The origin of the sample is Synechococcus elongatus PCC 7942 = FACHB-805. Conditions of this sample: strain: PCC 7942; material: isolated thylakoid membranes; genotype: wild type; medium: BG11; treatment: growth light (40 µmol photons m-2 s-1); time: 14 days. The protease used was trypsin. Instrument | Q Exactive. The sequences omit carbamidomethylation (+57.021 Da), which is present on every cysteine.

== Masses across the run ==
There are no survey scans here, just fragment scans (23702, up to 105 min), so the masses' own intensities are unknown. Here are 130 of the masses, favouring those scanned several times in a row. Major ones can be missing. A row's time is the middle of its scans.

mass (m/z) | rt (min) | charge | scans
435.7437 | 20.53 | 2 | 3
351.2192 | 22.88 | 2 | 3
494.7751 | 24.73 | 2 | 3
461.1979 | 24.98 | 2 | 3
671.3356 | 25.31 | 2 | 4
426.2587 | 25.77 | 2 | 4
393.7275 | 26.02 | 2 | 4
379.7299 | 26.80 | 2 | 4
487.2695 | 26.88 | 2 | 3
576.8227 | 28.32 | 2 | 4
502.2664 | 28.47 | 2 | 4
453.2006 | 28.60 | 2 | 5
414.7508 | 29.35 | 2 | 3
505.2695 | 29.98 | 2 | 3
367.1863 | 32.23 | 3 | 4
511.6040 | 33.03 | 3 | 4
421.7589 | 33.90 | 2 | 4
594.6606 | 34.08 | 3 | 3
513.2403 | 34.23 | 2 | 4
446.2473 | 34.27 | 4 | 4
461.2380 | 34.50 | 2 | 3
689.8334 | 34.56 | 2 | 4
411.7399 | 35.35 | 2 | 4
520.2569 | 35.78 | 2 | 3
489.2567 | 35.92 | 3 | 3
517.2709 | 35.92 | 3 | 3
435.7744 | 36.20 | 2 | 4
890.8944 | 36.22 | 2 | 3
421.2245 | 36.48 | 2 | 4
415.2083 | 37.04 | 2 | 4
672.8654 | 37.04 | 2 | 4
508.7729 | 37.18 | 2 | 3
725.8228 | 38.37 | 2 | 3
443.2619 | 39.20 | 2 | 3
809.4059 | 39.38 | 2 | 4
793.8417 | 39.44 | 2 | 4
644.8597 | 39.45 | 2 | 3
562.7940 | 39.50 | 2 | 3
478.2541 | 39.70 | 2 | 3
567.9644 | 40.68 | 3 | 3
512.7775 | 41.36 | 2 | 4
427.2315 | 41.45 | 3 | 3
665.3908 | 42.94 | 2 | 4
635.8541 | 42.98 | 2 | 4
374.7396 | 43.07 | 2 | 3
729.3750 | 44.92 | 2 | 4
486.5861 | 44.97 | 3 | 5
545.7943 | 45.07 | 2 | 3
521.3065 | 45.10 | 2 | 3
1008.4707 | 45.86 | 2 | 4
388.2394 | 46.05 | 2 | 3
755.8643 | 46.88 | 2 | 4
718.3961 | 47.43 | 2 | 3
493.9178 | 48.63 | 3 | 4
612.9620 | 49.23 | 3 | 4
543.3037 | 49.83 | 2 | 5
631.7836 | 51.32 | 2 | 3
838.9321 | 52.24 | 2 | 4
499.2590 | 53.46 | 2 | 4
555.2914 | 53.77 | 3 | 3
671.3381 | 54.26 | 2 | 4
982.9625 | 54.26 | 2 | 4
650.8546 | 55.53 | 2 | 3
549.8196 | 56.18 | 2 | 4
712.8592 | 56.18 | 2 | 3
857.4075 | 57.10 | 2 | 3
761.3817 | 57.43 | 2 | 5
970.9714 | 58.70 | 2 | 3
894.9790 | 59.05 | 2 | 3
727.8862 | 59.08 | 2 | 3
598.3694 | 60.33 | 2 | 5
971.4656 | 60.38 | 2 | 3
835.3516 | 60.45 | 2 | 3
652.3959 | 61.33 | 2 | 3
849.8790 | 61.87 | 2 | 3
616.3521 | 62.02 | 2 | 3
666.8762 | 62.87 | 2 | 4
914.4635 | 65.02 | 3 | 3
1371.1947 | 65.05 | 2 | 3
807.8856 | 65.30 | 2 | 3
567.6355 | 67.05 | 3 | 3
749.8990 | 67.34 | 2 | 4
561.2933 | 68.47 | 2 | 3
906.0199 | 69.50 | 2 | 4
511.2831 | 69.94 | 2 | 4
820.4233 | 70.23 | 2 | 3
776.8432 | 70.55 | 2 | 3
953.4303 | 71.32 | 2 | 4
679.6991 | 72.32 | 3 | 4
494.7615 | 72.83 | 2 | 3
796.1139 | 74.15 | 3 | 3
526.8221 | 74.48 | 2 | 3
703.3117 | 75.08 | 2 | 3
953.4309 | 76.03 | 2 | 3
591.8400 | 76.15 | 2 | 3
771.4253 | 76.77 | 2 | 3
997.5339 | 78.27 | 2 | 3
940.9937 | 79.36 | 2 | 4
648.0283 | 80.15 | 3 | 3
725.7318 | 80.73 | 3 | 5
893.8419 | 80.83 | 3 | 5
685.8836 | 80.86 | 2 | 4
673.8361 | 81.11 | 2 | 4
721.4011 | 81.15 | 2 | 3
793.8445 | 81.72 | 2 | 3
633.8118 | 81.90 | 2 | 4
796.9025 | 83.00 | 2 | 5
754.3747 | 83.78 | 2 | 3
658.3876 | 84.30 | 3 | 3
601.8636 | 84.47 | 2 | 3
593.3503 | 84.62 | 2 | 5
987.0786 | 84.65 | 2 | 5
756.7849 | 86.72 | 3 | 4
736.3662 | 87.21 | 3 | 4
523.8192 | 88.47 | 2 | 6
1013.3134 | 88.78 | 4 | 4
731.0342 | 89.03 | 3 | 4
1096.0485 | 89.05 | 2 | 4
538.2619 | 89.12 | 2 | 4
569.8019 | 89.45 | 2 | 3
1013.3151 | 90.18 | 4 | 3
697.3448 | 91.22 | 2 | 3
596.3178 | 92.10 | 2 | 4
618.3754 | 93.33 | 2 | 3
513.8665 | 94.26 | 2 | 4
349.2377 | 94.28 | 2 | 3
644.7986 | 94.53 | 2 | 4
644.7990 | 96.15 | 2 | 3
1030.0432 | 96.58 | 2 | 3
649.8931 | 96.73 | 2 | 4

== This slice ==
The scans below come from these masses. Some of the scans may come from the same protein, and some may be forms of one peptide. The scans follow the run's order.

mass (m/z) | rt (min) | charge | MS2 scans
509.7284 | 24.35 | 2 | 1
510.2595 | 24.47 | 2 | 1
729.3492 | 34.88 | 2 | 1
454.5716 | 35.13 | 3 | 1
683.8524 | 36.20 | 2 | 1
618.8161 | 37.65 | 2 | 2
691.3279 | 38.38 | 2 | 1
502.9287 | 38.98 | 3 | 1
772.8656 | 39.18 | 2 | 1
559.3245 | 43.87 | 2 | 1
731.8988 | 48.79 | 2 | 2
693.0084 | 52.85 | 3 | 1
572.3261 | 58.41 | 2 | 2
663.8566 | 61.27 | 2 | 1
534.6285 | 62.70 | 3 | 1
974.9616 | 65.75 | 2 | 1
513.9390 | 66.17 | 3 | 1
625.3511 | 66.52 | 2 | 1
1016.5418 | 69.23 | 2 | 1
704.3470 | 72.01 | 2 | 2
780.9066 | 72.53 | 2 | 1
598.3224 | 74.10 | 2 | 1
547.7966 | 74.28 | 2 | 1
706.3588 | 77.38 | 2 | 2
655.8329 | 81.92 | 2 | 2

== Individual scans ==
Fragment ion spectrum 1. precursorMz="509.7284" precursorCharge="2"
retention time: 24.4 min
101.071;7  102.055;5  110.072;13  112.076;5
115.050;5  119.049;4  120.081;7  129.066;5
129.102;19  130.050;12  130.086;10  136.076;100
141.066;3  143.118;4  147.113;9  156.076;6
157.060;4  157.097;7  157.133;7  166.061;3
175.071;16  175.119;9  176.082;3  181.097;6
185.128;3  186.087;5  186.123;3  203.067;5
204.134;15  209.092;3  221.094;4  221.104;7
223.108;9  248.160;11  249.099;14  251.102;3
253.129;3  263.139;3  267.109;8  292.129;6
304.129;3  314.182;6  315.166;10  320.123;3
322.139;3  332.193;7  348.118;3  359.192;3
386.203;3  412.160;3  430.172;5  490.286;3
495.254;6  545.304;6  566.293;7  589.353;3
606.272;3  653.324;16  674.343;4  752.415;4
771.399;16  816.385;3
Ranking: {"DSYSAYQGK": "secure, 99%"}
From: thioredoxin-dependent peroxiredoxin (Synpcc7942_2180, Q31L59)
Fragment assignments: 101.071 [Imm-Q], 129.102 [y1-H2O], 130.086 [y1-NH3], 136.076 [Imm-Y], 147.113 [y1], 175.071 [a2], 186.087 [int. QG], 186.123 [y2-H2O], 203.067 [b2], 204.134 [y2], 223.108 [int. SY-CO], 251.102 [int. SY], 292.129 [int. YQ], 304.129 [int. YSA-H2O], 314.182 [y3-H2O], 315.166 [y3-NH3], 322.139 [int. YSA], 332.193 [y3], 348.118 [b3-H2O], 495.254 [y4], 566.293 [y5], 653.324 [y6], 816.385 [y7]

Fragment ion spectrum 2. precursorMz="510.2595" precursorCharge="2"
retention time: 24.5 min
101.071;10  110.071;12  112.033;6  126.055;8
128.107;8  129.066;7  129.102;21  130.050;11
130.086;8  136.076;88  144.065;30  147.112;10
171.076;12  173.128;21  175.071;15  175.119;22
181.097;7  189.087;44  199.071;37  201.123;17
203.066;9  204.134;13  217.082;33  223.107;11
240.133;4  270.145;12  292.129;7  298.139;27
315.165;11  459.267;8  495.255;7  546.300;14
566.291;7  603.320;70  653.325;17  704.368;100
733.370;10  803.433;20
Ranking: {"DTVTGSGNLR": "secure, 99%"}
From: Uncharacterized protein (Synpcc7942_1946, Q31LU3)
Fragment assignments: 173.128 [int. TV-CO], 175.119 [y1], 189.087 [a2], 199.071 [b2-H2O], 201.123 [int. TV], 217.082 [b2], 298.139 [b3-H2O], 459.267 [y4], 546.300 [y5], 603.320 [y6], 704.368 [y7], 803.433 [y8]

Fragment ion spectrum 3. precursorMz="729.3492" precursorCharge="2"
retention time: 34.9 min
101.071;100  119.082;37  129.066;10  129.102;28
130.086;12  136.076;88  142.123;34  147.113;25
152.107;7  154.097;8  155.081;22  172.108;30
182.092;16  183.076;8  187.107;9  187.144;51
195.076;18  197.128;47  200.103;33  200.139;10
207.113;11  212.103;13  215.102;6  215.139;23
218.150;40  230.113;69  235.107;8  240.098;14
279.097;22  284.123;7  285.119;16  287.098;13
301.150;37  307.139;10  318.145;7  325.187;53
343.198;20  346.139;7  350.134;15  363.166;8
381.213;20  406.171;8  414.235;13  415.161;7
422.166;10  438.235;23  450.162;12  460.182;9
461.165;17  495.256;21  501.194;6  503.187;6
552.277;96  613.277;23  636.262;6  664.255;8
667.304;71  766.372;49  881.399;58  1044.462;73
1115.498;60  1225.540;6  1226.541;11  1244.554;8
Ranking: {"ITQAYDVDGGGYAK": "secure, 99%"}
From: thioredoxin-dependent peroxiredoxin (Synpcc7942_2180, Q31L59)
Fragment assignments: 101.071 [Imm-Q], 129.102 [y1-H2O], 130.086 [y1-NH3], 136.076 [Imm-Y], 147.113 [y1], 172.108 [int. QA-CO], 187.107 [int. DV-CO], 187.144 [a2], 197.128 [b2-H2O], 200.103 [int. QA], 200.139 [y2-H2O], 207.113 [int. AY-CO], 212.103 [int. TQ-H2O], 215.102 [int. DV], 215.139 [b2], 218.150 [y2], 230.113 [int. TQ], 235.107 [int. AY], 279.097 [int. YD], 287.098 [int. DGGG], 301.150 [int. TQA], 325.187 [b3-H2O], 343.198 [b3], 350.134 [int. AYD], 363.166 [int. QAY], 381.213 [y3], 414.235 [b4], 438.235 [y4], 495.256 [y5], 552.277 [y6], 613.277 [y12-H2O²⁺], 667.304 [y7], 766.372 [y8], 881.399 [y9], 1044.462 [y10], 1115.498 [y11], 1225.540 [y12-H2O], 1226.541 [y12-NH3]

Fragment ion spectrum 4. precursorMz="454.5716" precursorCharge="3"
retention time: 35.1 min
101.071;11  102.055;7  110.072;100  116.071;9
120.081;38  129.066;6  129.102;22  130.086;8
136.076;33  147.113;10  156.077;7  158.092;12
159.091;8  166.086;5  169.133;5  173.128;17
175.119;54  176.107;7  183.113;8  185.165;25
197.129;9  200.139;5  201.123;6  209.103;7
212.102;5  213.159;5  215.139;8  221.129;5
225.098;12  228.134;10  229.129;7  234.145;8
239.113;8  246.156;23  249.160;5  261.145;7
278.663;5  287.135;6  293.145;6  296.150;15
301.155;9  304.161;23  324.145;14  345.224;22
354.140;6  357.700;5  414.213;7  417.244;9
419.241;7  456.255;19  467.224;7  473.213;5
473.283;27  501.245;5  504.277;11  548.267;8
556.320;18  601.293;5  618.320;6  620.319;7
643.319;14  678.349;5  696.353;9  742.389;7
Ranking: {"FTHSLGVM[+15.9949]QVAR": "secure, 98%"}
From: Metal dependent phosphohydrolase (Synpcc7942_2329, Q31KR0)
Fragment assignments: 101.071 [Imm-Q], 110.072 [Imm-H], 120.081 [Imm-F], 158.092 [y1-NH3], 173.128 [int. SL-CO], 175.119 [y1], 183.113 [int. SL-H2O], 200.139 [int. QV-CO], 201.123 [int. SL], 221.129 [a2], 225.098 [int. HS], 228.134 [int. QV], 229.129 [y2-NH3], 239.113 [int. TH], 246.156 [y2], 345.224 [y3], 456.255 [y4-NH3], 473.213 [b4], 473.283 [y4], 556.320 [y5-CH4SO], 620.319 [y5], 643.319 [b6], 742.389 [b7]

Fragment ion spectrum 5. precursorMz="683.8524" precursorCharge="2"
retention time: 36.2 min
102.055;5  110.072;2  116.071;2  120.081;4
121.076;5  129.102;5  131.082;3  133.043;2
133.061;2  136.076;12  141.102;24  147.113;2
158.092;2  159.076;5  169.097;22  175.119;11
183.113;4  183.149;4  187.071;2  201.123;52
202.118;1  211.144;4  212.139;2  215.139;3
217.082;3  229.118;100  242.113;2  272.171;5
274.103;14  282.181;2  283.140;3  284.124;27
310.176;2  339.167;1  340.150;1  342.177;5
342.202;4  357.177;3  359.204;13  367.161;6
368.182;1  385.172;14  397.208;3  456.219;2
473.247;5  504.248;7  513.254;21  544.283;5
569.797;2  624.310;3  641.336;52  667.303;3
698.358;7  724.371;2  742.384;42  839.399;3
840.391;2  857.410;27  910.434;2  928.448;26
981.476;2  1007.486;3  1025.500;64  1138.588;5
Ranking: {"VELPADTPANPSR": "secure, 99%"}
From: Uncharacterized protein (Synpcc7942_1946, Q31LU3)
Fragment assignments: 102.055 [Imm-E], 141.102 [int. PA-CO], 158.092 [y1-NH3], 159.076 [int. AD-CO], 169.097 [int. PA], 175.119 [y1], 183.149 [int. LP-CO], 187.071 [int. AD], 201.123 [a2], 211.144 [int. LP], 217.082 [int. DT], 229.118 [b2], 282.181 [int. LPA], 283.140 [int. PAN], 284.124 [int. PAD], 342.177 [y3-NH3], 342.202 [b3], 359.204 [y3], 385.172 [int. PADT], 397.208 [int. LPAD], 456.219 [y4-NH3], 473.247 [y4], 504.248 [y10-H2O²⁺], 513.254 [y10²⁺], 544.283 [y5], 569.797 [y11²⁺], 624.310 [y6-NH3], 641.336 [y6], 724.371 [y7-H2O], 742.384 [y7], 839.399 [y8-H2O], 840.391 [y8-NH3], 857.410 [y8], 910.434 [y9-H2O], 928.448 [y9], 1007.486 [y10-H2O], 1025.500 [y10], 1138.588 [y11]

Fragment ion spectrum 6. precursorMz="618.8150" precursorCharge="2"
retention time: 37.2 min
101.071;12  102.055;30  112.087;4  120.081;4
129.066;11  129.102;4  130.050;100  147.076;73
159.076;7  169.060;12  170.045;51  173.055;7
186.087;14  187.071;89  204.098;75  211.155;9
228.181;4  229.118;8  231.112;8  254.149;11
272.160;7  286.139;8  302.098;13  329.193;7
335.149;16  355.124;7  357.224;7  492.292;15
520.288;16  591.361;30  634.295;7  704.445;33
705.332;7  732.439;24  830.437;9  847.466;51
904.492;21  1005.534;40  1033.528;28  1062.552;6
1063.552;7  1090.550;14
Ranking: {"RVTYVIDGEGQ": "secure, 99%"}
From: thioredoxin-dependent peroxiredoxin (Synpcc7942_2180, Q31L59)
Fragment assignments: 101.071 [Imm-Q], 102.055 [Imm-E], 112.087 [Imm-R-NH3], 129.066 [y1-H2O], 130.050 [y1-NH3], 147.076 [y1], 173.055 [int. DG], 186.087 [y2-H2O], 187.071 [y2-NH3], 204.098 [y2], 228.181 [a2], 229.118 [int. ID], 286.139 [int. IDG], 302.098 [int. DGE], 357.224 [b3], 492.292 [a4], 520.288 [b4], 704.445 [a6], 732.439 [b6], 830.437 [b7-NH3], 847.466 [b7], 904.492 [b8], 1005.534 [a9], 1033.528 [b9], 1062.552 [a10], 1063.552 [a10 isotope], 1090.550 [b10]

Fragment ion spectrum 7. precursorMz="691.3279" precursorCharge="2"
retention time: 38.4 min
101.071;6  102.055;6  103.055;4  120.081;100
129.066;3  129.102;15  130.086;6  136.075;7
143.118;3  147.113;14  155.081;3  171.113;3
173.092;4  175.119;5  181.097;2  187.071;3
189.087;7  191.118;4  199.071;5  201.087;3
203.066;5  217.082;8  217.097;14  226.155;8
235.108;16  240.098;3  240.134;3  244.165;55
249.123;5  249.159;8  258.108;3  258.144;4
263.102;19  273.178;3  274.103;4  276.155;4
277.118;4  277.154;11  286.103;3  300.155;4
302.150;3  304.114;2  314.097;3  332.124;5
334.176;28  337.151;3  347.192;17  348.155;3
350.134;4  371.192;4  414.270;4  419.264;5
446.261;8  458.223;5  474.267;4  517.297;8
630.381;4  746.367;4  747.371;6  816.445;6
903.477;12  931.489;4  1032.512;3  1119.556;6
Ranking: {"FDSESGELAVAEK": "secure, 99%"}
From: Metal dependent phosphohydrolase (Synpcc7942_2329, Q31KR0)
Fragment assignments: 102.055 [Imm-E], 120.081 [Imm-F], 129.102 [y1-H2O], 130.086 [y1-NH3], 143.118 [int. AV-CO], 147.113 [y1], 171.113 [int. AV], 173.092 [int. AE-CO], 187.071 [int. GE], 189.087 [int. SE-CO], 199.071 [int. SE-H2O], 201.087 [int. AE], 203.066 [int. DS], 217.082 [int. SE], 235.108 [a2], 258.144 [y2-H2O], 263.102 [b2], 274.103 [int. ESG], 276.155 [y2], 286.103 [int. SES-H2O], 300.155 [int. GEL], 304.114 [int. SES], 332.124 [b3-H2O], 347.192 [y3], 350.134 [b3], 371.192 [int. GELA], 446.261 [y4], 517.297 [y5], 630.381 [y6], 816.445 [y8], 903.477 [y9], 1032.512 [y10], 1119.556 [y11]

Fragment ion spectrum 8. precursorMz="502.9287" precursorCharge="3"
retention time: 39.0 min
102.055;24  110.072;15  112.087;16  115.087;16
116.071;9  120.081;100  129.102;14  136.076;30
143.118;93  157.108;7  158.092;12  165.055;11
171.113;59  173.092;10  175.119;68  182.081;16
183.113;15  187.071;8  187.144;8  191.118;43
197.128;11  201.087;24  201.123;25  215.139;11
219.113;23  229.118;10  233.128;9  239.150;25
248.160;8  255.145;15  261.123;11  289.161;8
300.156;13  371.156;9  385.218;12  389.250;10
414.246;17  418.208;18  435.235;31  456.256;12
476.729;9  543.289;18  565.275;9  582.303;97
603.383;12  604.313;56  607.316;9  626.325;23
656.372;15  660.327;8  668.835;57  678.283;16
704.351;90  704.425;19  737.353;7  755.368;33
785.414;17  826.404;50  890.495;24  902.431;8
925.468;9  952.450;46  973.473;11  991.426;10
Ranking: {"VAEVRPSADFPYR": "secure, 99%"}
From: Uncharacterized protein (Synpcc7942_1946, Q31LU3)
Fragment assignments: 102.055 [Imm-E], 112.087 [Imm-R-NH3], 120.081 [Imm-F], 136.076 [Imm-Y], 143.118 [a2], 157.108 [y1-H2O], 158.092 [y1-NH3], 171.113 [b2], 173.092 [int. AE-CO], 175.119 [y1], 187.071 [int. AD], 201.087 [int. AE], 201.123 [int. EV-CO], 229.118 [int. EV], 233.128 [int. PY-CO], 261.123 [int. PY], 300.156 [b3], 371.156 [int. PSAD], 385.218 [int. EVR], 418.208 [y3-NH3], 435.235 [y3], 456.256 [int. AEVR], 476.729 [y8²⁺], 565.275 [y4-NH3], 582.303 [y4], 604.313 [y10²⁺], 660.327 [y11-NH3²⁺], 668.835 [y11²⁺], 704.351 [y12²⁺], 925.468 [b9], 952.450 [y8]

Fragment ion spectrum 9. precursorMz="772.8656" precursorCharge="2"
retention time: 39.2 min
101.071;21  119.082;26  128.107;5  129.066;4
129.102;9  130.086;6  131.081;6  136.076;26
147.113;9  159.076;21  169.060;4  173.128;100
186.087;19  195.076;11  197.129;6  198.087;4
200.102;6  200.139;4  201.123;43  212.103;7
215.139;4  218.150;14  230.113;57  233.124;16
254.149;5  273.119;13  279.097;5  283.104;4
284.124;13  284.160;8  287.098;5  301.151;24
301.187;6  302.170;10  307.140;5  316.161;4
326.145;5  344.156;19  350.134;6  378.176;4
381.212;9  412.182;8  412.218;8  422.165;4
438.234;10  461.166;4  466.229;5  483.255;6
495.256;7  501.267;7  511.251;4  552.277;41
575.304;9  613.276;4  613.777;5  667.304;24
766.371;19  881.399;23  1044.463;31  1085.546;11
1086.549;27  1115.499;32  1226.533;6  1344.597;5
Relative to scan 3, this peptide measures about 87.03 Da heavier. Recurring here: that scan's y4, y5, y6, y7, y8, y9, y10 and y11. Moved by the same mass: that scan's b2 to 302.170 (b3 here), b4 to 501.267 (b5 here).
Ranking: {"SITQAYDVDGGGYAK": "secure, 99%"}
From: thioredoxin-dependent peroxiredoxin (Synpcc7942_2180, Q31L59)
Fragment assignments: 101.071 [Imm-Q], 129.102 [y1-H2O], 130.086 [y1-NH3], 136.076 [Imm-Y], 147.113 [y1], 173.128 [a2], 197.129 [int. IT-H2O], 200.102 [int. QA], 200.139 [y2-H2O], 201.123 [b2], 212.103 [int. TQ-H2O], 215.139 [int. IT], 218.150 [y2], 230.113 [int. TQ], 279.097 [int. YD], 284.160 [b3-H2O], 287.098 [int. DGGG], 301.151 [int. TQA], 302.170 [b3], 350.134 [int. AYD], 381.212 [y3], 412.218 [b4-H2O], 438.234 [y4], 483.255 [b5-H2O], 495.256 [y5], 501.267 [b5], 552.277 [y6], 613.276 [y12-H2O²⁺], 613.777 [y12-H2O²⁺ isotope], 667.304 [y7], 766.371 [y8], 881.399 [y9], 1044.463 [y10], 1115.499 [y11], 1226.533 [y12-NH3], 1344.597 [y13]

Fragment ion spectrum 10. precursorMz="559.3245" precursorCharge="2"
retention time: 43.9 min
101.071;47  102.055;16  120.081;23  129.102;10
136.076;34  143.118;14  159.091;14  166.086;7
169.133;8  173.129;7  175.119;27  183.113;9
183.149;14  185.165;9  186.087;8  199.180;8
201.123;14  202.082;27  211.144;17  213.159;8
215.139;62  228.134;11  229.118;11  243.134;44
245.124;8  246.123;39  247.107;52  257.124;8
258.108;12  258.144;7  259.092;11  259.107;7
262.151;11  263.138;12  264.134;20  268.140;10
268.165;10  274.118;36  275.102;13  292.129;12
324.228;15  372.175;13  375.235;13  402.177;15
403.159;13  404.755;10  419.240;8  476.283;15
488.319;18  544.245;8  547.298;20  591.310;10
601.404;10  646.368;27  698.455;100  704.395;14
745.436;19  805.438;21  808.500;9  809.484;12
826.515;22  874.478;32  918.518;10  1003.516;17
Ranking: {"QYQPLLISR": "secure, 99%"}
From: Metal dependent phosphohydrolase (Synpcc7942_2329, Q31KR0)
Fragment assignments: 101.071 [a1], 136.076 [Imm-Y], 175.119 [y1], 245.124 [y2-NH3], 262.151 [y2], 264.134 [a2], 274.118 [b2-H2O], 275.102 [b2-NH3], 292.129 [b2], 324.228 [int. PLL], 375.235 [y3], 402.177 [b3-H2O], 403.159 [b3-NH3], 404.755 [y7-H2O²⁺], 488.319 [y4], 601.404 [y5], 698.455 [y6], 808.500 [y7-H2O], 809.484 [y7-NH3], 826.515 [y7]

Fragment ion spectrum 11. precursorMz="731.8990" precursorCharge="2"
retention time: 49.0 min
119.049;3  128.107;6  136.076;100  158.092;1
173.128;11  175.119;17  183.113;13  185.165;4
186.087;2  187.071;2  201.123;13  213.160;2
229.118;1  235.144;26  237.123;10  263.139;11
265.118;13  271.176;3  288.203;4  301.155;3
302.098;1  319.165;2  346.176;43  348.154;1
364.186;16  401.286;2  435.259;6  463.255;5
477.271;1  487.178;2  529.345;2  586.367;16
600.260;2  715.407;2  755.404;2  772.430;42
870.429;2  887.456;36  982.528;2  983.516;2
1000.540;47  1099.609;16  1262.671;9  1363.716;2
Ranking: {"VTYVIDGEGQIIR": "secure, 99%"}
From: thioredoxin-dependent peroxiredoxin (Synpcc7942_2180, Q31L59)
Fragment assignments: 136.076 [Imm-Y], 158.092 [y1-NH3], 173.128 [a2], 175.119 [y1], 183.113 [b2-H2O], 185.165 [int. VI-CO], 186.087 [int. GQ], 187.071 [int. GE], 201.123 [b2], 213.160 [int. VI], 229.118 [int. ID], 235.144 [int. YV-CO], 237.123 [int. TY-CO], 263.139 [int. YV], 265.118 [int. TY], 271.176 [y2-NH3], 288.203 [y2], 302.098 [int. DGE], 346.176 [b3-H2O], 364.186 [b3], 401.286 [y3], 435.259 [a4], 463.255 [b4], 477.271 [int. TYVI], 529.345 [y4], 586.367 [y5], 715.407 [y6], 755.404 [y7-NH3], 772.430 [y7], 870.429 [y8-NH3], 887.456 [y8], 982.528 [y9-H2O], 983.516 [y9-NH3], 1000.540 [y9], 1099.609 [y10], 1262.671 [y11], 1363.716 [y12]

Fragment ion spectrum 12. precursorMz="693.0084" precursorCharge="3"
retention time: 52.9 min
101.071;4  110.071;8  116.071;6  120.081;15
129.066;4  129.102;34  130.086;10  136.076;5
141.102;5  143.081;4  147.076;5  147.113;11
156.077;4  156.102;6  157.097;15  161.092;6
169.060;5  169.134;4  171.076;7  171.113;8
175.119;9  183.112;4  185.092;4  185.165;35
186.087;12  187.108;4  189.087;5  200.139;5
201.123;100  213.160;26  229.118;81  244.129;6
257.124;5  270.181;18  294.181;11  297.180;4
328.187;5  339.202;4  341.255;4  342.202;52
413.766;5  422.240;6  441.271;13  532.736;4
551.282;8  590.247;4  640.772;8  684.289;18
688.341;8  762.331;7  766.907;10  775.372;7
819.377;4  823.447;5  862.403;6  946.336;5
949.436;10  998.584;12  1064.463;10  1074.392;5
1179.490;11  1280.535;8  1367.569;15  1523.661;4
Ranking: {"DIIVLGVSTDDSSSHEQFK": "secure, 99%"}
From: thioredoxin-dependent peroxiredoxin (Synpcc7942_2180, Q31L59)
Fragment assignments: 101.071 [Imm-Q], 110.071 [Imm-H], 120.081 [Imm-F], 129.102 [y1-H2O], 130.086 [y1-NH3], 147.113 [y1], 157.097 [int. GV], 161.092 [int. ST-CO], 171.076 [int. ST-H2O], 171.113 [int. LG], 185.165 [int. IV-CO], 187.108 [int. VS], 189.087 [int. ST], 201.123 [a2], 213.160 [int. IV], 229.118 [b2], 244.129 [int. GVS], 270.181 [int. VLG], 294.181 [y2], 342.202 [b3], 422.240 [y3], 441.271 [b4], 532.736 [y9²⁺], 551.282 [y4], 590.247 [y10²⁺], 640.772 [y11²⁺], 684.289 [y12²⁺], 688.341 [y5], 762.331 [y14²⁺], 775.372 [y6], 862.403 [y7], 949.436 [y8], 1064.463 [y9], 1179.490 [y10], 1280.535 [y11], 1367.569 [y12], 1523.661 [y14]

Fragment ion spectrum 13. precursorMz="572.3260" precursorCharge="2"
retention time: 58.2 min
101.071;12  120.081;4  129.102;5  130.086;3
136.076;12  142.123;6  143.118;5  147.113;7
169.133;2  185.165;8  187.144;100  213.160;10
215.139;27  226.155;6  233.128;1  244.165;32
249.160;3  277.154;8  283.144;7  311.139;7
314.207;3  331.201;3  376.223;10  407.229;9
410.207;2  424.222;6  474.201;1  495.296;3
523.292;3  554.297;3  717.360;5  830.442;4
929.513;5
Ranking: {"TIVLYFYPK": "secure, 99%"}
From: thioredoxin-dependent peroxiredoxin (Synpcc7942_2180, Q31L59)
Fragment assignments: 120.081 [Imm-F], 129.102 [y1-H2O], 130.086 [y1-NH3], 136.076 [Imm-Y], 147.113 [y1], 185.165 [int. IV-CO], 187.144 [a2], 213.160 [int. IV], 215.139 [b2], 226.155 [y2-H2O], 244.165 [y2], 249.160 [int. LY-CO], 277.154 [int. LY], 283.144 [int. YF-CO], 311.139 [int. YF], 314.207 [b3], 376.223 [int. VLY], 407.229 [y3], 424.222 [int. LYF], 474.201 [int. YFY], 523.292 [int. VLYF], 554.297 [y4], 717.360 [y5], 830.442 [y6], 929.513 [y7]

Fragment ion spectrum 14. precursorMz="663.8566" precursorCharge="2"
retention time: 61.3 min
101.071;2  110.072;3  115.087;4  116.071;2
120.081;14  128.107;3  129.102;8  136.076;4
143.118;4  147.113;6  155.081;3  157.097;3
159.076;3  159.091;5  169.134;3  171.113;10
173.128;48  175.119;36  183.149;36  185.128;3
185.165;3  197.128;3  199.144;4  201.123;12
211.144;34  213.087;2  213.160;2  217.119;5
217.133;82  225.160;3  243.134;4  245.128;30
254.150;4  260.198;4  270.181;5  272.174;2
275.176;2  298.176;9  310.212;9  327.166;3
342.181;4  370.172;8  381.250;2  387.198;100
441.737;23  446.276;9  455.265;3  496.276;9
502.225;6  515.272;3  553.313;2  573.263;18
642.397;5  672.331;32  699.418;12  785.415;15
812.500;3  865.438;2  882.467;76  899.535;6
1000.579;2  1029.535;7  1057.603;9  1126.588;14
Ranking: {"SLPFPLVADPDR": "secure, 99%"}
From: thioredoxin-dependent peroxiredoxin (Synpcc7942_2180, Q31L59)
Fragment assignments: 120.081 [Imm-F], 143.118 [int. VA-CO], 171.113 [int. VA], 173.128 [a2], 175.119 [y1], 183.149 [int. LP-CO], 185.165 [int. LV-CO], 201.123 [b2], 211.144 [int. LP], 213.087 [int. DP], 213.160 [int. LV], 217.133 [int. PF-CO], 245.128 [int. PF], 270.181 [a3], 298.176 [b3], 310.212 [int. PLV], 342.181 [int. PFP], 370.172 [y3-NH3], 381.250 [int. PLVA], 387.198 [y3], 441.737 [y8²⁺], 455.265 [int. LPFP], 496.276 [int. PLVAD], 502.225 [y4], 515.272 [y9²⁺], 573.263 [y5], 672.331 [y6], 785.415 [y7], 865.438 [y8-NH3], 882.467 [y8], 1029.535 [y9], 1126.588 [y10]

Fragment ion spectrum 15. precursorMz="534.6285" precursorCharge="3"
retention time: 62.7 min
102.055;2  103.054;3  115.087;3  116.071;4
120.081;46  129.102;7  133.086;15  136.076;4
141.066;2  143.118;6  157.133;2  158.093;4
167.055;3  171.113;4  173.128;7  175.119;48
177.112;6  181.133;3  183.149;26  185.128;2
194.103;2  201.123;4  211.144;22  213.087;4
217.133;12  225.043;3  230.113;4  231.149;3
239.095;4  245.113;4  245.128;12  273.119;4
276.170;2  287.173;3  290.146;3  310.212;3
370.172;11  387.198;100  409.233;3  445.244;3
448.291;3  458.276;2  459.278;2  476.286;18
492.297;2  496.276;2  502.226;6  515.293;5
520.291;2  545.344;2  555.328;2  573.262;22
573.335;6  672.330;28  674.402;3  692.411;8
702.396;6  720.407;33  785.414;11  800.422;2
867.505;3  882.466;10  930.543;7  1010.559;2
Against scan 14, this peptide measures about 275.17 Da heavier. The peaks in common include scan 14's y1, y3, y4, y5, y6, y7 and y8. Shifted by that mass: scan 14's b2 to 476.286 (b4 here), b3 to 573.335 (b5 here).
Ranking: {"KFSLPFPLVADPDR": "secure, 99%"}
From: thioredoxin-dependent peroxiredoxin (Synpcc7942_2180, Q31L59)
Fragment assignments: 120.081 [Imm-F], 143.118 [int. VA-CO], 158.093 [y1-NH3], 171.113 [int. VA], 173.128 [int. SL-CO], 175.119 [y1], 183.149 [int. LP-CO], 194.103 [y3²⁺], 201.123 [int. SL], 211.144 [int. LP], 213.087 [int. DP], 217.133 [int. PF-CO], 245.128 [int. PF], 273.119 [y2-NH3], 276.170 [b2], 287.173 [b5²⁺], 290.146 [y2], 310.212 [int. PLV], 370.172 [y3-NH3], 387.198 [y3], 409.233 [b7²⁺], 445.244 [int. FSLP], 448.291 [a4], 458.276 [b4-H2O], 476.286 [b4], 496.276 [int. PLVAD], 502.226 [y4], 545.344 [a5], 555.328 [b5-H2O], 573.262 [y5], 573.335 [b5], 672.330 [y6], 692.411 [a6], 702.396 [b6-H2O], 720.407 [b6], 785.414 [y7], 882.466 [y8], 930.543 [b8]

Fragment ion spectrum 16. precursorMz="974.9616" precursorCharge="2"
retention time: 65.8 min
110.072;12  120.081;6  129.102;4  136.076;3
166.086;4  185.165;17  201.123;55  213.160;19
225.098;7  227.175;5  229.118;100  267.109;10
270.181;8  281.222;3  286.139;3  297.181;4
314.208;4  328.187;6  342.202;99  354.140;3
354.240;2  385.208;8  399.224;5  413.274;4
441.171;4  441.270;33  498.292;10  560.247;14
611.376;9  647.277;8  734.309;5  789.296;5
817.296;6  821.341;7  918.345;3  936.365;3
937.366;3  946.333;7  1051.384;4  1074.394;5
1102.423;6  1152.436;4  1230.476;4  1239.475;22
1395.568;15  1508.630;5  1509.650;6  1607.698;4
Relative to scan 12, this peptide measures about 128.09 Da lighter. Recurring here: that scan's b2, b3 and b4. Shifted by that mass: that scan's y2 to 166.086 (y1 here), y5 to 560.247 (y4 here), y6 to 647.277 (y5 here), y7 to 734.309 (y6 here), y8 to 821.341 (y7 here).
Ranking: {"DIIVLGVSTDDSSSHEQF": "secure, 99%"}
From: thioredoxin-dependent peroxiredoxin (Synpcc7942_2180, Q31L59)
Fragment assignments: 110.072 [Imm-H], 120.081 [Imm-F], 166.086 [y1], 185.165 [int. IV-CO], 201.123 [a2], 213.160 [int. IV], 225.098 [int. SH], 227.175 [int. II], 229.118 [b2], 267.109 [int. HE], 270.181 [int. VLG], 314.208 [a3], 342.202 [b3], 354.140 [int. SHE], 413.274 [a4], 441.171 [int. SSHE], 441.270 [b4], 560.247 [y4], 611.376 [b6], 647.277 [y5], 734.309 [y6], 821.341 [y7], 936.365 [y8], 937.366 [y8 isotope], 1152.436 [y10], 1239.475 [y11], 1395.568 [y13]

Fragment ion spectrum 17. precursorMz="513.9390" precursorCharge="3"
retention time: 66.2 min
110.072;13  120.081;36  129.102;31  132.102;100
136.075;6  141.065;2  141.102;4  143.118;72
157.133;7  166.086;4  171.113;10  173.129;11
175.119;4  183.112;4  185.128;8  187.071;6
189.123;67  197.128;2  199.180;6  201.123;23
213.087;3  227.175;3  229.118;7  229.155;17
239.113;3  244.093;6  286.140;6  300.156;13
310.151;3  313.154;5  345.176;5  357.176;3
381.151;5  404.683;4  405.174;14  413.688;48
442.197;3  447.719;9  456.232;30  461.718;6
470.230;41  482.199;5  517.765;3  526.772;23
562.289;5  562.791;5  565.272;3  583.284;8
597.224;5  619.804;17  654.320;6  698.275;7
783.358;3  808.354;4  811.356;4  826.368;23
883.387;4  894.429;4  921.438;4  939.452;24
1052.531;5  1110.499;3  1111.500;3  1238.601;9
Ranking: {"KTDTHAGDILADLGL": "secure, 99%"}
From: thioredoxin-dependent peroxiredoxin (Synpcc7942_2180, Q31L59)
Fragment assignments: 110.072 [Imm-H], 132.102 [y1], 157.133 [int. LA-CO], 171.113 [y2-H2O], 185.128 [int. LA], 187.071 [int. AD], 189.123 [y2], 199.180 [int. IL-CO], 201.123 [int. DI-CO], 227.175 [int. IL], 229.118 [int. DI], 239.113 [int. TH], 244.093 [int. AGD], 286.140 [int. GDI], 300.156 [int. LAD], 310.151 [int. THA], 345.176 [b3], 357.176 [int. AGDI], 381.151 [int. HAGD], 404.683 [b8-H2O²⁺], 405.174 [b8-NH3²⁺], 413.688 [b8²⁺], 461.718 [b9-NH3²⁺], 470.230 [b9²⁺], 517.765 [b10-H2O²⁺], 526.772 [b10²⁺], 562.289 [b11²⁺], 562.791 [b11²⁺ isotope], 565.272 [b5-H2O], 583.284 [b5], 619.804 [b12²⁺], 654.320 [b6], 808.354 [b8-H2O], 826.368 [b8], 921.438 [b9-H2O], 939.452 [b9], 1052.531 [b10], 1238.601 [b12]

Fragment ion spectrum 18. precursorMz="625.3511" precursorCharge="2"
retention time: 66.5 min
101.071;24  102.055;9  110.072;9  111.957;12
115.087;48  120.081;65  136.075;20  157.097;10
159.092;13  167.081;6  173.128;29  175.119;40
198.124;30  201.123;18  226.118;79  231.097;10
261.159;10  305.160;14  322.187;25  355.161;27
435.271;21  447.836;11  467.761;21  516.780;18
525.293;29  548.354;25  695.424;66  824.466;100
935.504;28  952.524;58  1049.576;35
Ranking: {"LSPQEFLIFR": "secure, 99%"}
From: Deoxycytidine triphosphate deaminase (Synpcc7942_1900, Q31LY9)
Fragment assignments: 101.071 [Imm-Q], 102.055 [Imm-E], 120.081 [Imm-F], 173.128 [a2], 175.119 [y1], 198.124 [int. PQ-CO], 201.123 [b2], 226.118 [int. PQ], 261.159 [int. FL], 305.160 [y2-NH3], 322.187 [y2], 355.161 [int. PQE], 435.271 [y3], 467.761 [y7-H2O²⁺], 516.780 [y8-NH3²⁺], 525.293 [y8²⁺], 548.354 [y4], 695.424 [y5], 824.466 [y6], 935.504 [y7-NH3], 952.524 [y7], 1049.576 [y8]

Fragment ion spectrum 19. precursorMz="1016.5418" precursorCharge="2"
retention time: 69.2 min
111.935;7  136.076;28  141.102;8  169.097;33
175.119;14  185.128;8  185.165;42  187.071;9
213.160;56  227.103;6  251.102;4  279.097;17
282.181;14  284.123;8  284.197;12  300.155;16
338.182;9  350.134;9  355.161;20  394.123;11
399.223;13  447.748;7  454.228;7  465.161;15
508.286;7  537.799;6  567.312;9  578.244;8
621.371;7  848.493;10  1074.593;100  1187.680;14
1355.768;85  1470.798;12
Ranking: {"VLADYDPALPEQVLAVYR": "secure, 99%"}
From: Metal dependent phosphohydrolase (Synpcc7942_2329, Q31KR0)
Fragment assignments: 136.076 [Imm-Y], 141.102 [int. PA-CO], 169.097 [int. PA], 175.119 [y1], 185.128 [int. LA], 185.165 [a2], 187.071 [int. AD], 213.160 [b2], 227.103 [int. PE], 251.102 [int. DY-CO], 279.097 [int. DY], 282.181 [int. PAL], 284.123 [int. DPA], 284.197 [b3], 300.155 [int. LAD], 338.182 [y2], 350.134 [int. ADY], 355.161 [int. PEQ], 394.123 [int. DYD], 399.223 [b4], 454.228 [int. PEQV], 465.161 [int. ADYD], 508.286 [y4], 537.799 [y9²⁺], 567.312 [int. PEQVL], 621.371 [y5], 848.493 [y7], 1074.593 [y9], 1187.680 [y10], 1355.768 [y12], 1470.798 [y13]

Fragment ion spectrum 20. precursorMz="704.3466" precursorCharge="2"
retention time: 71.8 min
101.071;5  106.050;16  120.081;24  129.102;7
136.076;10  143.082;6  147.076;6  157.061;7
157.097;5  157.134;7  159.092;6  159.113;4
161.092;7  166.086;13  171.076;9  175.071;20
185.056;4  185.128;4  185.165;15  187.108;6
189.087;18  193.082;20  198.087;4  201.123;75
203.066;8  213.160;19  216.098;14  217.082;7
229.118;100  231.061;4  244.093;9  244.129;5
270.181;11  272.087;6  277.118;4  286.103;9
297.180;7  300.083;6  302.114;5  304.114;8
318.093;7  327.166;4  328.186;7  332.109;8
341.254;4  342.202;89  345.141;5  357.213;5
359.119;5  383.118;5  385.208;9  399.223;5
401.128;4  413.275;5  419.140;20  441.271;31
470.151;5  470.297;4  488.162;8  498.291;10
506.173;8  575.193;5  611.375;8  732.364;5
Relative to scan 16, the neutral mass is about 541.23 Da lighter. The peaks in common include scan 16's b2, b3, b4 and b6. Shifted by that mass: that scan's y5 to 106.050 (y1 here), y6 to 193.082 (y2 here).
Ranking: {"DIIVLGVSTDDSSS": "probable, 85%"}
From: thioredoxin-dependent peroxiredoxin (Synpcc7942_2180, Q31L59)
Fragment assignments: 106.050 [y1], 129.102 [int. GV-CO], 157.097 [int. GV], 159.113 [int. VS-CO], 161.092 [int. ST-CO], 171.076 [int. ST-H2O], 175.071 [y2-H2O], 185.056 [int. DS-H2O], 185.165 [int. IV-CO], 187.108 [int. VS], 189.087 [int. ST], 193.082 [y2], 201.123 [a2], 203.066 [int. DS], 213.160 [int. IV], 217.082 [int. TD], 229.118 [b2], 231.061 [int. DD], 244.129 [int. GVS], 270.181 [int. VLG], 286.103 [int. STD-H2O], 300.083 [int. DDS-H2O], 304.114 [int. STD], 318.093 [int. DDS], 332.109 [int. TDD], 342.202 [b3], 357.213 [int. LGVS], 413.275 [a4], 419.140 [int. STDD], 441.271 [b4], 611.375 [b6]

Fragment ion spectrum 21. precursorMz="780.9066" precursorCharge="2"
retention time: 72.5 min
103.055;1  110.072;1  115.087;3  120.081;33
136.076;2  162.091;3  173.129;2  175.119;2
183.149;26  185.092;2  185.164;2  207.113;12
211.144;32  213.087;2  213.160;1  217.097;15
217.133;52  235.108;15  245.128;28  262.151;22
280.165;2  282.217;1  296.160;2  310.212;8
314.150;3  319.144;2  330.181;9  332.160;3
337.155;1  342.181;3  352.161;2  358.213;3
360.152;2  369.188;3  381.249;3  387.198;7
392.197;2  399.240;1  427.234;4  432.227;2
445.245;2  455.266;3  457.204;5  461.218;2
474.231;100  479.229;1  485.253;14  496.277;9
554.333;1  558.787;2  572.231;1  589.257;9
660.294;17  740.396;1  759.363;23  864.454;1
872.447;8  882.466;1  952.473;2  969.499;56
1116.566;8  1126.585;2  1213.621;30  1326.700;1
Ranking: {"FSLPFPLVADPDRS": "secure, 99%"}
From: thioredoxin-dependent peroxiredoxin (Synpcc7942_2180, Q31L59)
Fragment assignments: 120.081 [Imm-F], 183.149 [int. LP-CO], 185.092 [int. DP-CO], 185.164 [int. LV-CO], 207.113 [a2], 211.144 [int. LP], 213.087 [int. DP], 213.160 [int. LV], 217.097 [b2-H2O], 217.133 [int. PF-CO], 235.108 [b2], 245.128 [int. PF], 262.151 [y2], 310.212 [int. PLV], 330.181 [b3-H2O], 342.181 [int. PFP], 358.213 [int. LPF], 360.152 [y3-NH3], 369.188 [int. PDR], 381.249 [int. PLVA], 427.234 [b4-H2O], 445.245 [b4], 455.266 [int. LPFP], 457.204 [y4-NH3], 474.231 [y4], 485.253 [y9²⁺], 496.277 [int. PLVAD], 554.333 [int. PFPLV], 558.787 [y10²⁺], 572.231 [y5-NH3], 589.257 [y5], 660.294 [y6], 759.363 [y7], 872.447 [y8], 952.473 [y9-NH3], 969.499 [y9], 1116.566 [y10], 1213.621 [y11], 1326.700 [y12]

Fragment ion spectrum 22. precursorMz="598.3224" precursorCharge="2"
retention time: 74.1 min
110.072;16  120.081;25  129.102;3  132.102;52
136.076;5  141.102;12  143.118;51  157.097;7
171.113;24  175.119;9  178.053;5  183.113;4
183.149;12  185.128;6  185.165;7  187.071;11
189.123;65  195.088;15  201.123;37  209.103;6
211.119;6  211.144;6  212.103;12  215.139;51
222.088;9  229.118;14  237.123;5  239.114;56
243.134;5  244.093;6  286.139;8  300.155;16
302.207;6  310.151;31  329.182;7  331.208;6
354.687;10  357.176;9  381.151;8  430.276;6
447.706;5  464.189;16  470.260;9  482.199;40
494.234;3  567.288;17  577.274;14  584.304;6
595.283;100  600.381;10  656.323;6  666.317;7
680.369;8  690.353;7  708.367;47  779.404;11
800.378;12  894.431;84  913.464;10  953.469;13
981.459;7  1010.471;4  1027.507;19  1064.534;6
Compared with scan 17, this peptide measures about 344.16 Da lighter. Recurring here: scan 17's y1 and y2. Moved by the same mass: scan 17's b5 to 239.114 (b2 here), b6 to 310.151 (b3 here), b8 to 482.199 (b5 here), b9 to 595.283 (b6 here), b10 to 708.367 (b7 here).
Ranking: {"THAGDILADLGL": "secure, 99%"}
From: thioredoxin-dependent peroxiredoxin (Synpcc7942_2180, Q31L59)
Fragment assignments: 110.072 [Imm-H], 132.102 [y1], 171.113 [y2-H2O], 185.128 [int. LA], 187.071 [int. AD], 189.123 [y2], 201.123 [int. DI-CO], 209.103 [int. HA], 211.119 [a2], 229.118 [int. DI], 239.114 [b2], 244.093 [int. AGD], 286.139 [int. GDI], 300.155 [int. LAD], 302.207 [y3], 310.151 [b3], 354.687 [b7²⁺], 357.176 [int. AGDI], 381.151 [int. HAGD], 464.189 [b5-H2O], 470.260 [y5-H2O], 482.199 [b5], 567.288 [a6], 577.274 [b6-H2O], 595.283 [b6], 680.369 [a7], 690.353 [b7-H2O], 708.367 [b7], 779.404 [b8], 894.431 [b9], 1064.534 [b11]

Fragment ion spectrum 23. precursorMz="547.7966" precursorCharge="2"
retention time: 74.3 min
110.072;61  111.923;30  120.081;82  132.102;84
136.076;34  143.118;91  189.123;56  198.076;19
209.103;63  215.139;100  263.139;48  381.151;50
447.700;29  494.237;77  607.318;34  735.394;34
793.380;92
Relative to scan 22, the neutral mass is about 101.05 Da lighter. The peaks in common include that scan's y1 and y2. Shifted by that mass: scan 22's b3 to 209.103 (b2 here), b5 to 381.151 (b4 here), b6 to 494.237 (b5 here), b7 to 607.318 (b6 here), b9 to 793.380 (b8 here).
Ranking: {"HAGDILADLGL": "secure, 99%"}
From: thioredoxin-dependent peroxiredoxin (Synpcc7942_2180, Q31L59)
Fragment assignments: 110.072 [Imm-H], 132.102 [y1], 189.123 [y2], 209.103 [b2], 381.151 [b4], 494.237 [b5], 607.318 [b6], 793.380 [b8]

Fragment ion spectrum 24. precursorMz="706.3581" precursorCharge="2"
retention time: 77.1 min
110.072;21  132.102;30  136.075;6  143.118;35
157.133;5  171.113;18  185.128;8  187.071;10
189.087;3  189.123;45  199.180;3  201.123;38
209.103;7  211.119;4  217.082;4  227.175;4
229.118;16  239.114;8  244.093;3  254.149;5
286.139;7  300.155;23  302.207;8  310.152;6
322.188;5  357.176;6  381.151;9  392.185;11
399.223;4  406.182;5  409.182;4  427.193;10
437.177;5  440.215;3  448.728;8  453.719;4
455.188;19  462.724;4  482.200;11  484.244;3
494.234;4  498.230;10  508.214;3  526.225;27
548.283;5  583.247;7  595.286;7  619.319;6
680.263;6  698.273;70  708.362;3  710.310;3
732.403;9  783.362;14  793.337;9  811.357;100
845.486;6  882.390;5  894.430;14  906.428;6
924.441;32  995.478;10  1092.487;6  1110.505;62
Compared with scan 17, this peptide measures about 128.09 Da lighter. Recurring here: that scan's y1 and y2. Shifted by that mass: that scan's b3 to 217.082 (b2 here), b5 to 455.188 (b4 here), b6 to 526.225 (b5 here), b8 to 698.273 (b7 here), b9 to 811.357 (b8 here).
Ranking: {"TDTHAGDILADLGL": "secure, 99%"}
From: thioredoxin-dependent peroxiredoxin (Synpcc7942_2180, Q31L59)
Fragment assignments: 110.072 [Imm-H], 132.102 [y1], 157.133 [int. LA-CO], 171.113 [y2-H2O], 185.128 [int. LA], 187.071 [int. AD], 189.087 [a2], 189.123 [y2], 199.180 [int. IL-CO], 201.123 [int. DI-CO], 209.103 [int. HA], 211.119 [int. TH-CO], 217.082 [b2], 227.175 [int. IL], 229.118 [int. DI], 239.114 [int. TH], 244.093 [int. AGD], 286.139 [int. GDI], 300.155 [int. LAD], 302.207 [y3], 310.152 [int. THA], 357.176 [int. AGDI], 381.151 [int. HAGD], 399.223 [y4-H2O], 406.182 [b8²⁺], 427.193 [a4], 437.177 [b4-H2O], 453.719 [b9-H2O²⁺], 455.188 [b4], 462.724 [b9²⁺], 498.230 [a5], 508.214 [b5-H2O], 526.225 [b5], 583.247 [b6], 680.263 [b7-H2O], 698.273 [b7], 783.362 [a8], 811.357 [b8], 906.428 [b9-H2O], 924.441 [b9], 995.478 [b10], 1092.487 [b11-H2O], 1110.505 [b11]

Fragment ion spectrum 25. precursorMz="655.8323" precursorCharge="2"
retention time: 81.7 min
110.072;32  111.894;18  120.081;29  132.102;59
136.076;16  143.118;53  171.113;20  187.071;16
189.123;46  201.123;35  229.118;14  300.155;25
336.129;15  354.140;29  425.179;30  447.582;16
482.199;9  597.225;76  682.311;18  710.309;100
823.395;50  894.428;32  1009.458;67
Against scan 24, this peptide measures about 101.05 Da lighter. The peaks in common include scan 24's y1 and y2. Moved by the same mass: that scan's b4 to 354.140 (b3 here), b5 to 425.179 (b4 here), b6 to 482.199 (b5 here), b7 to 597.225 (b6 here), b8 to 710.309 (b7 here).
Ranking: {"DTHAGDILADLGL": "secure, 99%"}
From: thioredoxin-dependent peroxiredoxin (Synpcc7942_2180, Q31L59)
Fragment assignments: 110.072 [Imm-H], 132.102 [y1], 171.113 [y2-H2O], 187.071 [int. AD], 189.123 [y2], 201.123 [int. DI-CO], 229.118 [int. DI], 300.155 [int. LAD], 336.129 [b3-H2O], 354.140 [b3], 425.179 [b4], 482.199 [b5], 597.225 [b6], 682.311 [a7], 710.309 [b7], 823.395 [b8], 894.428 [b9], 1009.458 [b10]

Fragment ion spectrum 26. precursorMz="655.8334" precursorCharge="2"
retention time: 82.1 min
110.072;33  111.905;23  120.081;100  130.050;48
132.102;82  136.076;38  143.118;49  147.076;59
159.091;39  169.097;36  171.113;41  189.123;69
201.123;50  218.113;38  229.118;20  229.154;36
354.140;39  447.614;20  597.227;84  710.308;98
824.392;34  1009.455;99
The same precursor as scan 25 and at about the same time. Recurring here: scan 25's b3, b6, b7, b10, y1 and y2.
Ranking: {"DTHAGDILADLGL": "secure, 99%"}
From: thioredoxin-dependent peroxiredoxin (Synpcc7942_2180, Q31L59)
Fragment assignments: 110.072 [Imm-H], 132.102 [y1], 171.113 [y2-H2O], 189.123 [y2], 201.123 [int. DI-CO], 229.118 [int. DI], 354.140 [b3], 597.227 [b6], 710.308 [b7], 1009.455 [b10]

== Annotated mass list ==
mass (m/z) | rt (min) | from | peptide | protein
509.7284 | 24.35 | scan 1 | DSYSAYQGK | thioredoxin-dependent peroxiredoxin (Q31L59)
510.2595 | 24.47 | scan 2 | DTVTGSGNLR | Uncharacterized protein (Q31LU3)
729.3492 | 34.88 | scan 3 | ITQAYDVDGGGYAK | thioredoxin-dependent peroxiredoxin (Q31L59)
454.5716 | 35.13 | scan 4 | FTHSLGVM[+15.9949]QVAR | Metal dependent phosphohydrolase (Q31KR0)
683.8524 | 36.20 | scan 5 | VELPADTPANPSR | Uncharacterized protein (Q31LU3)
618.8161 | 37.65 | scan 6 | RVTYVIDGEGQ | thioredoxin-dependent peroxiredoxin (Q31L59)
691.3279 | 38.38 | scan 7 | FDSESGELAVAEK | Metal dependent phosphohydrolase (Q31KR0)
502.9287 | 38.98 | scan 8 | VAEVRPSADFPYR | Uncharacterized protein (Q31LU3)
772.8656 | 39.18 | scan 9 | SITQAYDVDGGGYAK | thioredoxin-dependent peroxiredoxin (Q31L59)
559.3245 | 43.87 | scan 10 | QYQPLLISR | Metal dependent phosphohydrolase (Q31KR0)
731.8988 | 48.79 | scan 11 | VTYVIDGEGQIIR | thioredoxin-dependent peroxiredoxin (Q31L59)
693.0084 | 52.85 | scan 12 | DIIVLGVSTDDSSSHEQFK | thioredoxin-dependent peroxiredoxin (Q31L59)
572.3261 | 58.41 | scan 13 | TIVLYFYPK | thioredoxin-dependent peroxiredoxin (Q31L59)
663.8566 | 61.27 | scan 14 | SLPFPLVADPDR | thioredoxin-dependent peroxiredoxin (Q31L59)
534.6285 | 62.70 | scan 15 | KFSLPFPLVADPDR | thioredoxin-dependent peroxiredoxin (Q31L59)
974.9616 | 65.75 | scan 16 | DIIVLGVSTDDSSSHEQF | thioredoxin-dependent peroxiredoxin (Q31L59)
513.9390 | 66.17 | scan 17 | KTDTHAGDILADLGL | thioredoxin-dependent peroxiredoxin (Q31L59)
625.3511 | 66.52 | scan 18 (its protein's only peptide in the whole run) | LSPQEFLIFR | Deoxycytidine triphosphate deaminase (Q31LY9) (rests on one peptide)
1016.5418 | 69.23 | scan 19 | VLADYDPALPEQVLAVYR | Metal dependent phosphohydrolase (Q31KR0)
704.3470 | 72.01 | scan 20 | DIIVLGVSTDDSSS | thioredoxin-dependent peroxiredoxin (Q31L59)
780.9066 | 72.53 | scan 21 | FSLPFPLVADPDRS | thioredoxin-dependent peroxiredoxin (Q31L59)
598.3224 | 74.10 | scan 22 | THAGDILADLGL | thioredoxin-dependent peroxiredoxin (Q31L59)
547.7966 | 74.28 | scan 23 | HAGDILADLGL | thioredoxin-dependent peroxiredoxin (Q31L59)
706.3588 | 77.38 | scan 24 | TDTHAGDILADLGL | thioredoxin-dependent peroxiredoxin (Q31L59)
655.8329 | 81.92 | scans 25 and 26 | DTHAGDILADLGL | thioredoxin-dependent peroxiredoxin (Q31L59)

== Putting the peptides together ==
- Scans 1, 3, 6, 9, 11, 12, 13, 14, 15, 16, 17, 20, 21, 22, 23, 24, 25 and 26: 17 peptides of thioredoxin-dependent peroxiredoxin (Synpcc7942_2180, Q31L59). These scans cover residues 31-39, 54-81, 83-125 and 131-145 of its 145 residues.
- Scans 2, 5 and 8: 3 peptides of Uncharacterized protein (Synpcc7942_1946, Q31LU3). These scans cover residues 27-36, 104-116 and 128-140 of its 159 residues.
- Scans 4, 7, 10 and 19: 4 peptides of Metal dependent phosphohydrolase (Synpcc7942_2329, Q31KR0). These scans cover residues 62-73, 136-153, 155-163 and 202-214 of its 424 residues.